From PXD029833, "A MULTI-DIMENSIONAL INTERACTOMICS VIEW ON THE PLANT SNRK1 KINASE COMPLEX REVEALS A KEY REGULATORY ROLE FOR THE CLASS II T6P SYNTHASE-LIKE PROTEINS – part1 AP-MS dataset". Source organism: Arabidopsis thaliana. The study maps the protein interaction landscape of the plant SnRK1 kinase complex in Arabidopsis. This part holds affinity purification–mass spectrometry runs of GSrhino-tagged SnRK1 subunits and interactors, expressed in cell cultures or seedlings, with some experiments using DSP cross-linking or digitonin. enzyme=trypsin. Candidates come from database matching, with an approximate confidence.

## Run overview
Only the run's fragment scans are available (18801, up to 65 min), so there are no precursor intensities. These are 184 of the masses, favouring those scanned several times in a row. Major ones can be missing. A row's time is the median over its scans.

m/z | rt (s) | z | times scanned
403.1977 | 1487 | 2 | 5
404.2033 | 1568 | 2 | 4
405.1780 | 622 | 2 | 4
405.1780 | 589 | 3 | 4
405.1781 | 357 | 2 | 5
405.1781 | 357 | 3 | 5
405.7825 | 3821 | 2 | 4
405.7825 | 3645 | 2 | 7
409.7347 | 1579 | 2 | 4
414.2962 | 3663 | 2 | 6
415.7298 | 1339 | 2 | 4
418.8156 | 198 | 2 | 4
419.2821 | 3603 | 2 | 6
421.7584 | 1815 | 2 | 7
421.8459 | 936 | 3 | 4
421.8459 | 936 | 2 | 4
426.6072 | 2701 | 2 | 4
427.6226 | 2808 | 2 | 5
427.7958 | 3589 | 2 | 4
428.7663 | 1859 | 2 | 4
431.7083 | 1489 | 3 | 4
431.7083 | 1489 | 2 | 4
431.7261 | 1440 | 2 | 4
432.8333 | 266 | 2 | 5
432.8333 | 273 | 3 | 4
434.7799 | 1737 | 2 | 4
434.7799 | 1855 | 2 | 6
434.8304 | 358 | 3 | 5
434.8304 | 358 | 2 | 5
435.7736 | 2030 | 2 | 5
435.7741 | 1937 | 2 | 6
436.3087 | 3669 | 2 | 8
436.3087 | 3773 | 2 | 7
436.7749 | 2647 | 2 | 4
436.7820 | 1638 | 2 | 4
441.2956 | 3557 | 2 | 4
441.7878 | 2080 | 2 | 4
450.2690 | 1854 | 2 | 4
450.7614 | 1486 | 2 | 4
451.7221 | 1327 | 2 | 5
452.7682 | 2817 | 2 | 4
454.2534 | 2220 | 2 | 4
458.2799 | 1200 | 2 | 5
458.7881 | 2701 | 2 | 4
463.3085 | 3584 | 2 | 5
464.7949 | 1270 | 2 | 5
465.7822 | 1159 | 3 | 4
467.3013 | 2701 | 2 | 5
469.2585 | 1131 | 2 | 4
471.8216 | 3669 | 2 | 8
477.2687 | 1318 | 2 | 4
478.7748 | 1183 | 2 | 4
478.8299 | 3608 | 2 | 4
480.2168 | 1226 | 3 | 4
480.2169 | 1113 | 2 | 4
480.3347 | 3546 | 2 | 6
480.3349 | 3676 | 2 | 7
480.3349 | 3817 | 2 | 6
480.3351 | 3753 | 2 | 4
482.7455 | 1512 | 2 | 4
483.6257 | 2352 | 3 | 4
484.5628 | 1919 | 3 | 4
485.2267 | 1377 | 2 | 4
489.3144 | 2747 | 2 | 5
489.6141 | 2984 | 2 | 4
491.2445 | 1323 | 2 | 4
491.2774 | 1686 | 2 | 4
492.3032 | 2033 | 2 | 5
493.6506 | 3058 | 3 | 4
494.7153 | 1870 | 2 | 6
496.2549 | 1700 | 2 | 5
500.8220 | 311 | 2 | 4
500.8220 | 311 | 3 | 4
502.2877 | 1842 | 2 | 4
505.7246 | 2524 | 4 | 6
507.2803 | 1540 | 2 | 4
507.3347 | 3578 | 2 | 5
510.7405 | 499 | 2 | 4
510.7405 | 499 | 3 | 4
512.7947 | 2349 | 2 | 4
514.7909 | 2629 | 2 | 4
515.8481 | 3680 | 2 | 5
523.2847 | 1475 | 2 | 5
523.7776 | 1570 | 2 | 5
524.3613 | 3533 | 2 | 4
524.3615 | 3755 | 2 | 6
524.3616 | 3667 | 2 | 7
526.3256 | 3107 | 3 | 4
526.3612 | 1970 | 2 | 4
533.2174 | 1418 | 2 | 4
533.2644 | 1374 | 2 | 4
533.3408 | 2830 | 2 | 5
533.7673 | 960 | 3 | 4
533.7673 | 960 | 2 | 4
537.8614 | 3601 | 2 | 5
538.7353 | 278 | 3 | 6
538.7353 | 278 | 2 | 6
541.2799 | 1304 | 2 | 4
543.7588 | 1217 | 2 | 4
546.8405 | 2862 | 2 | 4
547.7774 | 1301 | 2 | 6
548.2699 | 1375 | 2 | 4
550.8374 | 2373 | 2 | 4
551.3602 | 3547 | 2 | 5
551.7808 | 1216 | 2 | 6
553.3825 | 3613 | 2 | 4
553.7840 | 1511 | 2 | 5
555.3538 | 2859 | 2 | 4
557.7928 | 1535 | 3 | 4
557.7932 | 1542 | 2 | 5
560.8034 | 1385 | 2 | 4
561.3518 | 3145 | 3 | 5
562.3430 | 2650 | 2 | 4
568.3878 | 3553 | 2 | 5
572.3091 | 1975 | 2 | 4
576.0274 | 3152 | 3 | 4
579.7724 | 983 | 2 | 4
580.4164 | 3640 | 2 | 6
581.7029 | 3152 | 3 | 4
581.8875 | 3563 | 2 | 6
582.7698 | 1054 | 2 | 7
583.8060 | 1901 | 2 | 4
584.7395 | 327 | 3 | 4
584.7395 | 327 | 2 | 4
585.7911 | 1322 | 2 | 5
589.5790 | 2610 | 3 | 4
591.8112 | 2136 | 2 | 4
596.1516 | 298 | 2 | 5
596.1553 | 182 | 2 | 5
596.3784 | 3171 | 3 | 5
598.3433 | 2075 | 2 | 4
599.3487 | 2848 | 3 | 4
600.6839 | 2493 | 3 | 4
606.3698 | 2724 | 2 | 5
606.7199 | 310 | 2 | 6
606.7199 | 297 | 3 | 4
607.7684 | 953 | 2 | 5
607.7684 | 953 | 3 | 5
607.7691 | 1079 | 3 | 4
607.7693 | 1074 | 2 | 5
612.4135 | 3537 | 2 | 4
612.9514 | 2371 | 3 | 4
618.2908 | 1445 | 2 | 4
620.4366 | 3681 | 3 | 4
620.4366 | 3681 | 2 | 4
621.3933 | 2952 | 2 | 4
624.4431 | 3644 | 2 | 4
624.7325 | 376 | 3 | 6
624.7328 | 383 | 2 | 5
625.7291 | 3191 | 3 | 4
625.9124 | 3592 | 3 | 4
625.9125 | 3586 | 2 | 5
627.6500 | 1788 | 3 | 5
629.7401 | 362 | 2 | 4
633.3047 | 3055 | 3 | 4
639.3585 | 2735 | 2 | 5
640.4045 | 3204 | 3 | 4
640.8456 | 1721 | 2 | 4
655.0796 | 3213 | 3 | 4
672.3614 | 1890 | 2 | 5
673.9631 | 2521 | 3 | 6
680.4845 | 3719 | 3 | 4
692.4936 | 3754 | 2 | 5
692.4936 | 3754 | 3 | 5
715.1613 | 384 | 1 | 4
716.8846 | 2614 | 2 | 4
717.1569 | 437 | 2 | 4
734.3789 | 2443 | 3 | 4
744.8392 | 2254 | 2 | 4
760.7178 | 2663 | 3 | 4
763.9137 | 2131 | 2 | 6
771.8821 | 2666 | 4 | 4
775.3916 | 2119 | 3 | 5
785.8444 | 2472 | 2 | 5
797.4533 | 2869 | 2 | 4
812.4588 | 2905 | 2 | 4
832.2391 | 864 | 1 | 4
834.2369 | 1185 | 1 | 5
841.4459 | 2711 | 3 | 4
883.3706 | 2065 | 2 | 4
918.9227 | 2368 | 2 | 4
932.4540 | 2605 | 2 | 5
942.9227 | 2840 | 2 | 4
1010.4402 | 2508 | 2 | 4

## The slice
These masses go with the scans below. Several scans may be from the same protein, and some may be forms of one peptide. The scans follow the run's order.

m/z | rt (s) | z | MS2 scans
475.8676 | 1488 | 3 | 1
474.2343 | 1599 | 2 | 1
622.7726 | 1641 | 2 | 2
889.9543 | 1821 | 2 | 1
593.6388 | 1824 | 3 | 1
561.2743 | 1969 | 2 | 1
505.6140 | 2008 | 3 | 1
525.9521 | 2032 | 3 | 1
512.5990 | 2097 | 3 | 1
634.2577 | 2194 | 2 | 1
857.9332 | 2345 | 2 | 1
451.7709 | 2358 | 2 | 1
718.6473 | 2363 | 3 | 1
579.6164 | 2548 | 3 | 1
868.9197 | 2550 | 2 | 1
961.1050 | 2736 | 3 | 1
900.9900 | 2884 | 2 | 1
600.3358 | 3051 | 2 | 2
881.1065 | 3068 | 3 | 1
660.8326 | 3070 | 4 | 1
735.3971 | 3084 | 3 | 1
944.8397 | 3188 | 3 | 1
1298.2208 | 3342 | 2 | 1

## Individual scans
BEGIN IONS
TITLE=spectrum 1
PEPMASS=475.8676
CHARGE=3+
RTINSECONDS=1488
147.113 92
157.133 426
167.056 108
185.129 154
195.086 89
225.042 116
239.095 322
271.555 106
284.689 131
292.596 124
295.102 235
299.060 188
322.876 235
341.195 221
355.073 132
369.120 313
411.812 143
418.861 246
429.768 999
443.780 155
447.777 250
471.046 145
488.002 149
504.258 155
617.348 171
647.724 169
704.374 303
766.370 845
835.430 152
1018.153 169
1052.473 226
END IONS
ID: NDGSGC[Carbamidomethyl]MSIYGHK (confidence 99%)
Source protein: Peptidyl-prolyl cis-trans isomerase CYP22 (CYP22, Q9ZVJ4)
Assigned peaks: y6 704.374, y9 1052.473, y3 341.195, y5 617.348, y4 504.258, y7 835.430, y1 147.113

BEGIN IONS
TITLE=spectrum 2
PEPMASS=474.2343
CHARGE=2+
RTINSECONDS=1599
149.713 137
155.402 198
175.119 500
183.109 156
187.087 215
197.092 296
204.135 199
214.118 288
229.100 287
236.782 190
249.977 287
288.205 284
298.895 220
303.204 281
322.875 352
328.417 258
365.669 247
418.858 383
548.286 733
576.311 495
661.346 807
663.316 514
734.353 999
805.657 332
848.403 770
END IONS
ID: VNADEMIR (confidence 99%)
Source protein: Protein EMSY-LIKE 3 (EML3, F4K2F0)
Assigned peaks: y6 734.353, y7 848.403, y4 548.286, y5 663.316, y1 175.119, b2-NH3 197.092, b2 214.118, y2 288.205

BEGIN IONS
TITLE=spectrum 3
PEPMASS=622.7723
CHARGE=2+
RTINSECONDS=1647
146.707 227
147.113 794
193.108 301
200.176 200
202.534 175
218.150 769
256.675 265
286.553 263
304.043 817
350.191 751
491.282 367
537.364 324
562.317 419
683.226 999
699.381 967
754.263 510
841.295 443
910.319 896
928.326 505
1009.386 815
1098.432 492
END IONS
ID: C[Pyro-carbamidomethyl]C[Carbamidomethyl]LEHASSVAK (confidence 90%)
Source protein: Chaperonin 60 subunit beta 3, chloroplastic (CPN60B3, C0Z361)
Assigned peaks: b5 683.226, y7 699.381, b8-H2O 910.319, b2 304.043, b9-H2O 1009.386, y1 147.113, y2 218.150, y7(2+) 350.191, b6 754.263, b8 928.326, b10 1098.432, b7 841.295, y6 562.317, y5 491.282

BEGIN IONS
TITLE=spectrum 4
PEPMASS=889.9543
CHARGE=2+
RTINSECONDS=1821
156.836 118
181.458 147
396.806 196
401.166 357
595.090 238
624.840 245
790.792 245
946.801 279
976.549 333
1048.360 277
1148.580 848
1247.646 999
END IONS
ID: DTTTIVGDGSTEEVVKK (confidence 60%) / something unlisted (confidence 40%)
Source protein: Chaperonin 60 subunit beta 3, chloroplastic (CPN60B3, C0Z361), if the peptide is right
Assigned peaks: y12 1247.646, y11 1148.580, b4-H2O 401.166, y9 976.549

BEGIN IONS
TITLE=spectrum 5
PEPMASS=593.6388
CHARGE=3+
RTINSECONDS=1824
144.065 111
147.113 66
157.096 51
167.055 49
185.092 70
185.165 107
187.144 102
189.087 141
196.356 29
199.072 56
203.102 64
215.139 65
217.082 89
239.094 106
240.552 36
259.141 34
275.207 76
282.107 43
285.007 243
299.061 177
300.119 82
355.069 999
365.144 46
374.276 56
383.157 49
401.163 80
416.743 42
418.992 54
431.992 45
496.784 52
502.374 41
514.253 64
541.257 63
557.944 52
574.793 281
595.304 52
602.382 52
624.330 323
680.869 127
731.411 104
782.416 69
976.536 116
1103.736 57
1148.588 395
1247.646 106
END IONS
ID: DTTTIVGDGSTEEVVKK (confidence 99%)
Source protein: Chaperonin 60 subunit beta 3, chloroplastic (CPN60B3, C0Z361)
Assigned peaks: y11 1148.588, y12(2+) 624.330, y11(2+) 574.793, a2 189.087, y13(2+) 680.869, y9 976.536, y12 1247.646, internal TI-CO 187.144, b2 217.082, b3-H2O 300.119, b4-H2O 401.163, y2 275.207, internal TT-H2O 185.092, y1 147.113, internal TI 215.139, b5-H2O 514.253, internal TT 203.102, y3 374.276, b2-H2O 199.072, y5 602.382, internal VG 157.096, y7(2+) 416.743

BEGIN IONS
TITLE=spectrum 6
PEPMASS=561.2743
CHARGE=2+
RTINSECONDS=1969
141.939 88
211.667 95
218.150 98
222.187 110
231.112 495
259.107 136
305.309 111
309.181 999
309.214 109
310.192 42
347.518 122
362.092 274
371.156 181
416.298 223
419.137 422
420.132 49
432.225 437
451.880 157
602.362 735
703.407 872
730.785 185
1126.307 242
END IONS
ID: [Gln->pyro-Glu]-QFC[Carbamidomethyl]TGELRK (confidence 98%)
Source protein: Peptidyl-prolyl cis-trans isomerase CYP22 (CYP22, Q9ZVJ4)
Assigned peaks: y6 703.407, y5 602.362, a2 231.112, y7(2+) 432.225, b3 419.137, y3 416.298, b2 259.107

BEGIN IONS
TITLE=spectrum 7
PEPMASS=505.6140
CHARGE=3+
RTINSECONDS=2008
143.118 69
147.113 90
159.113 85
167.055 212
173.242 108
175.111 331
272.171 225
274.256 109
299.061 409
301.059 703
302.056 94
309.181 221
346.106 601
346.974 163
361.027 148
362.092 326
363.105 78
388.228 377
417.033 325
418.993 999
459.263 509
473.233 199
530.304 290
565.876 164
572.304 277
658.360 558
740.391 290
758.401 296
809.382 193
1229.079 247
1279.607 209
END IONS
ID: KGASEVVSVGAAAAAAR (confidence 90%)
Source protein: hypothetical protein (At3g18790, A0A384KQ28)
Assigned peaks: y8 658.360, y5 459.263, y4 388.228, b8 758.401, b8-H2O 740.391, y6 530.304, b6 572.304, b5 473.233

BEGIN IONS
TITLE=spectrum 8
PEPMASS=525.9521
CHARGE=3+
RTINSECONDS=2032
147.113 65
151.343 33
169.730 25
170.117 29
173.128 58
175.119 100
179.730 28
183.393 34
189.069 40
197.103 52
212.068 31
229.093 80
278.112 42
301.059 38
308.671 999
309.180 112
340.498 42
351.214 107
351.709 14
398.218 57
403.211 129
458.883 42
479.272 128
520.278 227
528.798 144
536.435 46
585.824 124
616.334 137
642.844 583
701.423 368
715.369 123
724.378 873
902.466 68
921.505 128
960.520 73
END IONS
ID: KYNNVLLDGRPMR (confidence 99%)
Source protein: THO complex subunit 4D (ALY4, Q6NQ72)
Assigned peaks: y5(2+) 308.671, y12(2+) 724.378, y11(2+) 642.844, precursor-NH3(3+) 520.278, y9(2+) 528.798, y5 616.334, y3 403.211, y8(2+) 479.272, y10(2+) 585.824, b6-NH3 715.369, y1 175.119, internal NN 229.093, b8 960.520, internal YN 278.112

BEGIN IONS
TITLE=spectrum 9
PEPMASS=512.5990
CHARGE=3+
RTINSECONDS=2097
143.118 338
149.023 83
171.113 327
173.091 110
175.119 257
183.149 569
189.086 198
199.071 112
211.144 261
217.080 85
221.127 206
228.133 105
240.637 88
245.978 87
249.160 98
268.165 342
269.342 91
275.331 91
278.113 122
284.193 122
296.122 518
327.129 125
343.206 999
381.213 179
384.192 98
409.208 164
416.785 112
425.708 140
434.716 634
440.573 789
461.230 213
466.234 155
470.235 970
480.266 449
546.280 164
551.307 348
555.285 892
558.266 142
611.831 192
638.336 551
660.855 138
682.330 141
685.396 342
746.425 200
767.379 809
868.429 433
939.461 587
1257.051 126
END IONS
ID: ESPLGLATESAHPAR (confidence 99%)
Source protein: H/ACA ribonucleoprotein complex subunit 3-like protein (At2g20490, Q93XX8)
Assigned peaks: y3 343.206, y9(2+) 470.235, y11(2+) 555.285, y7 767.379, y13(3+) 440.573, y8(2+) 434.716, y9 939.461, internal PL-CO 183.149, y6 638.336, b3-H2O 296.122, y4 480.266, y8 868.429, y5 551.307, internal PLG 268.165, internal LG-CO 143.118, internal LG 171.113, internal PL 211.144, y1 175.119, y9-H2O(2+) 461.230, a2 189.086, y12(2+) 611.831, b4-H2O 409.208, y11-H2O(2+) 546.280, y8-H2O(2+) 425.708, b2-H2O 199.071, internal AT 173.091, y7(2+) 384.192, y4(2+) 240.637, b2 217.080

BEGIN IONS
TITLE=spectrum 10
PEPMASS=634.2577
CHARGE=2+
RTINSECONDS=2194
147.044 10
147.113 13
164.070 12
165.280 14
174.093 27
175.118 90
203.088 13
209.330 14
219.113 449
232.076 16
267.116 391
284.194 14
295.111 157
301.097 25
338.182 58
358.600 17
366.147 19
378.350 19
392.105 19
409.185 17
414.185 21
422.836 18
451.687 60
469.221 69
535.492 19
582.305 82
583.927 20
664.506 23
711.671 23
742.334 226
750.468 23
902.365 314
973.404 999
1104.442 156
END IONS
ID: YMAC[Carbamidomethyl]C[Carbamidomethyl]LMYR (confidence 99%)
Source protein: Tubulin alpha-2 chain (TUBA2, B9DGT7) (or a close relative)
Assigned peaks: y7 973.404, a2 267.116, y6 902.365, y5 742.334, b2 295.111, y8 1104.442, y1 175.118, y4 582.305, y3 469.221, y6(2+) 451.687, y2 338.182, internal AC[Carbamidomethyl]C[Carbamidomethyl] 392.105, b3 366.147, internal AC[Carbamidomethyl] 232.076

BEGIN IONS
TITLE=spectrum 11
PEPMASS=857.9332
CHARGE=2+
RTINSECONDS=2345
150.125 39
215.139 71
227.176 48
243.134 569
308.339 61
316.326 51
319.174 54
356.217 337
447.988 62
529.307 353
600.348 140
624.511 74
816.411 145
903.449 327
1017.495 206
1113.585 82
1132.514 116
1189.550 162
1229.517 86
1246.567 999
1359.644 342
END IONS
ID: LEILGGN[Deamidated]NSSEAPLSGR (confidence 98%)
Source protein: THO complex subunit 4D (ALY4, Q6NQ72)
Assigned peaks: y13 1246.567, b2 243.134, y5 529.307, y14 1359.644, b3 356.217, y9 903.449, y10 1017.495, y12 1189.550, y8 816.411, y6 600.348, y11 1132.514, y13-NH3 1229.517, a2 215.139, y3 319.174, internal IL 227.176

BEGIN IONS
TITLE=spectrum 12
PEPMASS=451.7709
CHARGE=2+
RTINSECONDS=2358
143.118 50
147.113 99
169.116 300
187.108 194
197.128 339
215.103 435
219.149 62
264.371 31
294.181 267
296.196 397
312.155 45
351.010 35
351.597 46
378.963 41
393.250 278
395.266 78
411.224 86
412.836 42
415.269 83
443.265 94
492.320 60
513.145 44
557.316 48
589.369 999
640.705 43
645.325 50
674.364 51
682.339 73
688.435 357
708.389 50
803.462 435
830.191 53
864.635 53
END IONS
ID: VDVPVVFK (confidence 99%)
Source protein: Ribosomal protein L25/Gln-tRNA synthetase, anti-codon-binding domain-containing protein (MUD21.12, Q9FKZ4)
Assigned peaks: y5 589.369, b2 215.103, y7 803.462, internal VPV 296.196, y6 688.435, internal VP 197.128, y3 393.250, y2 294.181, a2 187.108, y1 147.113, internal PVVF 443.265, b4 411.224, internal VPVV 395.266, y4 492.320, internal DVP 312.155

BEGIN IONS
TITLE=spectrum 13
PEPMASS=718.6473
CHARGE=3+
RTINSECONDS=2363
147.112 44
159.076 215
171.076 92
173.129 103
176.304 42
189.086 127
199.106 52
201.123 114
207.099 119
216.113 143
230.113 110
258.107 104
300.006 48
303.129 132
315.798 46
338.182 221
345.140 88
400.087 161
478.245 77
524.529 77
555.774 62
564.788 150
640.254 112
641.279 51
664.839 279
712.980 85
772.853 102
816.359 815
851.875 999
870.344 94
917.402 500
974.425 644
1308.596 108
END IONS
ID: SAADLDKDLESYHADAMNTS (confidence 90%)
Source protein: THO complex subunit 4D (ALY4, Q6NQ72)
Assigned peaks: b16(2+) 851.875, b18(2+) 974.425, b17(2+) 917.402, b2 159.076, y3-H2O 303.129, y2-H2O 189.086, y2 207.099, b3 230.113, b12 1308.596, internal AAD 258.107, b4 345.140, precursor-NH3(3+) 712.980

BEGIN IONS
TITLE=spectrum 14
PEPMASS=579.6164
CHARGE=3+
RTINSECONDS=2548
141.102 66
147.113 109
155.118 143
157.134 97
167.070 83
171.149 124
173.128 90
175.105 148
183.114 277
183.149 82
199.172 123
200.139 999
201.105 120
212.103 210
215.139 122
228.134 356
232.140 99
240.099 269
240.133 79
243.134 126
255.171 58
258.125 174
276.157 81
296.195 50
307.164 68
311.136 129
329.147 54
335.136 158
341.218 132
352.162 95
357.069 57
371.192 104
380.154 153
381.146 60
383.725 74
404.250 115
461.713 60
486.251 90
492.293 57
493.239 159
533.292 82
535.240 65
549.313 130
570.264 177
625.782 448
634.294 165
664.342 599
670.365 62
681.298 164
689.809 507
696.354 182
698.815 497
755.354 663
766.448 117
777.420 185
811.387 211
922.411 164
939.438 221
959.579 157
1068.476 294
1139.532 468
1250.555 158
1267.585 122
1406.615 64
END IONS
ID: NLIEQAEQDYEKEK (confidence 99%)
Source protein: Chaperonin 60 subunit beta 2, chloroplastic (CPN60B2, Q9LJE4) (or a close relative)
Assigned peaks: a2 200.139, y12(2+) 755.354, y11-H2O(2+) 689.809, y11(2+) 698.815, y9 1139.532, y10-NH3(2+) 625.782, b2 228.134, y8 1068.476, y7 939.438, y6 811.387, y5 696.354, y9(2+) 570.264, y10(2+) 634.294, y7-NH3 922.411, y10-NH3 1250.555, b3 341.218, internal EQA-H2O 311.136, internal IE 243.134, y10 1267.585, internal IE-CO 215.139, y3 404.250, y1 147.113, internal IEQ 371.192, y4 533.292, y2 276.157, y7-NH3(2+) 461.713, internal EQA 329.147

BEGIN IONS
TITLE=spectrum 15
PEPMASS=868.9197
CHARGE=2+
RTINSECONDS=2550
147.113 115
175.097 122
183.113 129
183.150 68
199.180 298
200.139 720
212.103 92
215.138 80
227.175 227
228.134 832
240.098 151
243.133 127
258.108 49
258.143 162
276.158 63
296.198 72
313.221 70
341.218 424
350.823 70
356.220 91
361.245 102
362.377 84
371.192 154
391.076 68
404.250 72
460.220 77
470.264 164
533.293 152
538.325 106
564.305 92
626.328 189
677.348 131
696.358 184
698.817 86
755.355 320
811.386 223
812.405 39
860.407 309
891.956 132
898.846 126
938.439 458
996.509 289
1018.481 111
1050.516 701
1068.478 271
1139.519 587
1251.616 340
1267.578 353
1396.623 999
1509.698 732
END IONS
The same neutral mass as scan 14, at another charge and at about the same time. Recurring here: scan 14's y4, y5, y6, y8, y9, y10, y11(2+) and y12(2+).
ID: NLIEQAEQDYEKEK (confidence 99%)
Source protein: Chaperonin 60 subunit beta 2, chloroplastic (CPN60B2, Q9LJE4) (or a close relative)
Assigned peaks: y11 1396.623, b2 228.134, y12 1509.698, a2 200.139, y9 1139.519, b3 341.218, y10 1267.578, y12(2+) 755.355, precursor-NH3(2+) 860.407, internal LI-CO 199.180, y8 1068.478, internal LI 227.175, y6 811.386, y5 696.358, b4 470.264, y2-H2O 258.143, internal IEQ 371.192, y4 533.293, internal EQ-H2O 240.098, internal IE 243.133, y1 147.113, internal LIE 356.220, y11(2+) 698.817, internal IE-CO 215.138, y3 404.250, a3 313.221, y2 276.158, internal EQ 258.108

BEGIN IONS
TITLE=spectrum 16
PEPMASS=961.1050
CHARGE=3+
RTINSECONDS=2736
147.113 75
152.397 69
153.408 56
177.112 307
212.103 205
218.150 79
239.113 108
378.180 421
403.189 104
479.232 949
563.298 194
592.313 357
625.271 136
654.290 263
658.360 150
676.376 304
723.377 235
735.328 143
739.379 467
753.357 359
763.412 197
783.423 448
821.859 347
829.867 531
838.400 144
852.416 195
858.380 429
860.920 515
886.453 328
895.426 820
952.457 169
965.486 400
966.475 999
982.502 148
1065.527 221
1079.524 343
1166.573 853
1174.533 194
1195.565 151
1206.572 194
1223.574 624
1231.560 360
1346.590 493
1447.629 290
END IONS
ID: HTGPGLLSMANSGPNTN[Deamidated]GC[Carbamidomethyl]QFFITC[Carbamidomethyl]AK (confidence 98%)
Source protein: Peptidyl-prolyl cis-trans isomerase CYP22 (CYP22, Q9ZVJ4)
Assigned peaks: y4 479.232, b12 1166.573, b13 1223.574, y14(2+) 829.867, y11 1346.590, y6 739.379, y15(2+) 858.380, y3 378.180, b10 965.486, y10 1231.560, y5 592.313, b11 1079.524, y7 886.453, b7 676.376, y12 1447.629, internal PN 212.103, b8 763.412, y9 1174.533, b6 563.298, b13-NH3 1206.572, b7-H2O 658.360, b2 239.113, y2 218.150, y1 147.113

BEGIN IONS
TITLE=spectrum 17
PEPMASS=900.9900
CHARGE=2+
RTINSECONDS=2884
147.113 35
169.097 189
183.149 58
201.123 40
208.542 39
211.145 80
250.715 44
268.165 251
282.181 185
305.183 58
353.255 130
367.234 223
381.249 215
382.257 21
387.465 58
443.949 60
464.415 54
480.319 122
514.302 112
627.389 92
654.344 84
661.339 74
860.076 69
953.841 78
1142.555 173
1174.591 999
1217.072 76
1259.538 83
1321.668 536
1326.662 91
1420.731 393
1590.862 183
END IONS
ID: IPAVVFPQSLLDTDASK (confidence 90%)
Source protein: Ribosomal protein L25/Gln-tRNA synthetase, anti-codon-binding domain-containing protein (MUD21.12, Q9FKZ4)
Assigned peaks: y11 1174.591, y12 1321.668, y13 1420.731, internal PAV 268.165, internal PAVV 367.234, b4 381.249, internal PA 169.097, b3 282.181, y15 1590.862, a4 353.255, b5 480.319, internal PAVVF 514.302, b6 627.389, internal PQSLLD 654.344, b2 211.145, y12(2+) 661.339, y3 305.183, a2 183.149, internal SL 201.123, y1 147.113

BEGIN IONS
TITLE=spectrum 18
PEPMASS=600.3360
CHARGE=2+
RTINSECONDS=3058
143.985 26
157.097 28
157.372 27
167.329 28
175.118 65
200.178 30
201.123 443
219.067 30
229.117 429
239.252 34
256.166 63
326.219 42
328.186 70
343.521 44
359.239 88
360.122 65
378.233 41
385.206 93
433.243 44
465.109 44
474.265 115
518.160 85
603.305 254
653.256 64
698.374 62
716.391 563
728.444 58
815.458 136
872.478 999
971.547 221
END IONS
ID: DLVGVLEDAIR (confidence 99%)
Source protein: Chaperonin 60 subunit beta 2, chloroplastic (CPN60B2, Q9LJE4) (or a close relative)
Assigned peaks: y8 872.478, y6 716.391, a2 201.123, b2 229.117, y5 603.305, y9 971.547, y7 815.458, y4 474.265, b4 385.206, y3 359.239, b3 328.186, y1 175.118, internal VGV 256.166, y6-H2O 698.374, internal VG 157.097

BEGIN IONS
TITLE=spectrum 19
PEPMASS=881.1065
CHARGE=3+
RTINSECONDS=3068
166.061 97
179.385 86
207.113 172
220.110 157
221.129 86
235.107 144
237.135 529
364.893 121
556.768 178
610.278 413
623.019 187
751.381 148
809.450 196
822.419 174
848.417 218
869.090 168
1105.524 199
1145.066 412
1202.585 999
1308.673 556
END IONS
ID: VHNEMETQIHLIEQEAYSSILR selected as M+1 (confidence 60%) / something unlisted (confidence 40%)
Source protein: Protein EMSY-LIKE 3 (EML3, F4K2F0), if the peptide is right
Assigned peaks: y20(2+) 1202.585, y11 1308.673, b2 237.135, b10(2+) 610.278, y7 809.450, internal AY-CO 207.113, internal AY 235.107

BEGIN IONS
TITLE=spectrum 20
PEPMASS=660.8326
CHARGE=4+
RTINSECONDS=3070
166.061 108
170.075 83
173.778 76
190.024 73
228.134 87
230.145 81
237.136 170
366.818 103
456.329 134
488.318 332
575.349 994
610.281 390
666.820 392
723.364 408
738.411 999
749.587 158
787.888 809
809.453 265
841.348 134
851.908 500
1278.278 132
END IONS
ID: VHNEMETQIHLIEQEAYSSILR (confidence 99%)
Source protein: Protein EMSY-LIKE 3 (EML3, F4K2F0)
Assigned peaks: y6 738.411, y5 575.349, b13(2+) 787.888, b14(2+) 851.908, b12(2+) 723.364, b11(2+) 666.820, b10(2+) 610.281, y4 488.318, y7 809.453, b2 237.136, b7 841.348

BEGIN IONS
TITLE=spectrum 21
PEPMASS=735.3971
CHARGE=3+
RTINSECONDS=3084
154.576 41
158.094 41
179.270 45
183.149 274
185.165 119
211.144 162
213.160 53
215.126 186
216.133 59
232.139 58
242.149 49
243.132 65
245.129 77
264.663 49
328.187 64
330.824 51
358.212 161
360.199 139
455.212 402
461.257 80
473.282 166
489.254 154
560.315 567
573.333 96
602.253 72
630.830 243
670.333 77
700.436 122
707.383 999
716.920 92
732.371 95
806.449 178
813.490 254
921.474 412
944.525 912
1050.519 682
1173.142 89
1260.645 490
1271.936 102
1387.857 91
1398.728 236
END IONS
ID: VLDKPFLMPIEDVFSIQGR (confidence 99%)
Source protein: Elongation factor Tu, mitochondrial (TUFA, Q9ZT91)
Assigned peaks: y6 707.383, b8 944.525, y9 1050.519, y5 560.315, y11 1260.645, y8 921.474, internal PIED 455.212, internal PI-CO 183.149, b7 813.490, y11(2+) 630.830, b12 1398.728, y7 806.449, y4 473.282, internal PI 211.144, internal PFL 358.212, internal PFLM 489.254, y3 360.199, a2 185.165, internal PF 245.129, internal IE 243.132, b3 328.187, y2 232.139, b2 213.160, internal IQ 242.149, y1-NH3 158.094

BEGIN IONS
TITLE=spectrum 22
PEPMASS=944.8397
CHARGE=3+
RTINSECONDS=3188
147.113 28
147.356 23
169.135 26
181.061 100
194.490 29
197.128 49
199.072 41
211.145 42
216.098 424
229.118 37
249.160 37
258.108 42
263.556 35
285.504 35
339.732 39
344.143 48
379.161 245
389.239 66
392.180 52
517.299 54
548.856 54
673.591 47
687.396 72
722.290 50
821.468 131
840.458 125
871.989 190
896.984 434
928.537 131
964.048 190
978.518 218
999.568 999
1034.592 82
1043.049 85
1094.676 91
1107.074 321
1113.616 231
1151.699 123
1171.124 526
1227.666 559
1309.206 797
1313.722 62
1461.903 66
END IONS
ID: SQYLDDIAALTGATVIREEVGLQLEK (confidence 99%)
Source protein: Chaperonin 60 subunit beta 3, chloroplastic (CPN60B3, C0Z361)
Assigned peaks: y19(2+) 999.568, y24(2+) 1309.206, y23(2+) 1227.666, y22(2+) 1171.124, b2 216.098, b3 379.161, y21(2+) 1113.616, y18(2+) 964.048, y16(2+) 871.989, y15(2+) 821.468, y17(2+) 928.537, y6 687.396, y3 389.239, y11 1313.722, y4 517.299, internal YLD 392.180, b6 722.290, internal LDD 344.143, b2-NH3 199.072, internal LD 229.118, y1 147.113

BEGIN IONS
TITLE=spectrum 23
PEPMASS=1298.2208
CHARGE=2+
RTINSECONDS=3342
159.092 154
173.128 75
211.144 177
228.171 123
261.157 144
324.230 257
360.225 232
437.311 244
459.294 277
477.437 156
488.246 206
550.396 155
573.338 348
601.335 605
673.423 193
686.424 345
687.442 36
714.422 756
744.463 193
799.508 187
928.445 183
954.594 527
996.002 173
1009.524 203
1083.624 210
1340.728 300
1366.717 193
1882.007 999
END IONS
ID: GGYPLLIIAEDIEQEPLATLVVNK (confidence 45%) / GGYPLLILAEDIEQEPLATLVVNK (confidence 45%)
Source protein: Chaperonin 60 subunit beta 3, chloroplastic (CPN60B3, C0Z361)
Assigned peaks under the best match: y17 1882.007, b7 714.422, b6 601.335, y9 954.594, a6 573.338, a7 686.424, y12 1340.728, y4 459.294, internal PLL 324.230, internal PLLI 437.311, y3 360.225, y10 1083.624, b5 488.246, b13-H2O 1366.717, y6 673.423, y7 744.463, internal PL 211.144, internal PLLII 550.396, y2 261.157

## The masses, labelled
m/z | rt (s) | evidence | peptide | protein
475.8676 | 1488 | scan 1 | NDGSGC[Carbamidomethyl]MSIYGHK | CYP22
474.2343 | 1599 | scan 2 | VNADEMIR | EML3
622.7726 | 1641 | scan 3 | C[Pyro-carbamidomethyl]C[Carbamidomethyl]LEHASSVAK | CPN60B3
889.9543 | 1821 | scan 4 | DTTTIVGDGSTEEVVKK (uncertain) | CPN60B3, if the peptide is right
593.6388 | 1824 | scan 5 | DTTTIVGDGSTEEVVKK | CPN60B3
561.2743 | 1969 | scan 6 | [Gln->pyro-Glu]-QFC[Carbamidomethyl]TGELRK | CYP22
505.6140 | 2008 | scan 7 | KGASEVVSVGAAAAAAR | hypothetical protein (A0A384KQ28)
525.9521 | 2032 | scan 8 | KYNNVLLDGRPMR | ALY4
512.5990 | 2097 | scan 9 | ESPLGLATESAHPAR | At2g20490
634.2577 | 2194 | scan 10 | YMAC[Carbamidomethyl]C[Carbamidomethyl]LMYR | TUBA2 (or a close relative)
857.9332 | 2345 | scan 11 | LEILGGN[Deamidated]NSSEAPLSGR | ALY4
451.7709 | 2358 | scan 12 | VDVPVVFK | MUD21.12
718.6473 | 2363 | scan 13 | SAADLDKDLESYHADAMNTS | ALY4
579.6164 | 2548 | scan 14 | NLIEQAEQDYEKEK | CPN60B2 (or a close relative)
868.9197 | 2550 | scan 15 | NLIEQAEQDYEKEK | CPN60B2 (or a close relative)
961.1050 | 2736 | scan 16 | HTGPGLLSMANSGPNTN[Deamidated]GC[Carbamidomethyl]QFFITC[Carbamidomethyl]AK | CYP22
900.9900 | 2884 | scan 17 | IPAVVFPQSLLDTDASK | MUD21.12
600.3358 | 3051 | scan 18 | DLVGVLEDAIR | CPN60B2 (or a close relative)
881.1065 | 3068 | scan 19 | VHNEMETQIHLIEQEAYSSILR selected as M+1 (uncertain) | EML3, if the peptide is right
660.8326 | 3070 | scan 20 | VHNEMETQIHLIEQEAYSSILR | EML3
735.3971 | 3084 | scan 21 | VLDKPFLMPIEDVFSIQGR | TUFA
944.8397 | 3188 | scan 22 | SQYLDDIAALTGATVIREEVGLQLEK | CPN60B3
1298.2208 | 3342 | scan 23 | GGYPLLIIAEDIEQEPLATLVVNK (I or L uncertain) | CPN60B3

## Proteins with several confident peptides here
- Scans 1, 6 and 16: 3 peptides of Peptidyl-prolyl cis-trans isomerase CYP22 (CYP22, Q9ZVJ4). These scans cover residues 66-74, 103-115 and 125-151 of its 199 residues.
- Scans 2 and 20: 2 peptides of Protein EMSY-LIKE 3 (EML3, F4K2F0). These scans cover residues 46-67 and 105-112 of its 397 residues. Scan 19 may belong here too.
- Scans 3, 5, 22 and 23: 4 peptides of Chaperonin 60 subunit beta 3, chloroplastic (CPN60B3, C0Z361). These scans cover residues 293-316, 336-361, 378-394 and 555-565 of its 597 residues. Scan 4 may belong here too.
- Scans 8, 11 and 13: 3 peptides of THO complex subunit 4D (ALY4, Q6NQ72). These scans cover residues 152-181 and 269-288 of its 288 residues.
- Scans 12 and 17: 2 peptides of Ribosomal protein L25/Gln-tRNA synthetase, anti-codon-binding domain-containing protein (MUD21.12, Q9FKZ4). These scans cover residues 58-74 and 156-163 of its 249 residues.
- Scans 14, 15 and 18: 2 peptides of Chaperonin 60 subunit beta 2, chloroplastic (CPN60B2, Q9LJE4). These scans cover residues 282-292 and 401-414 of its 596 residues. Each could also come from a close relative.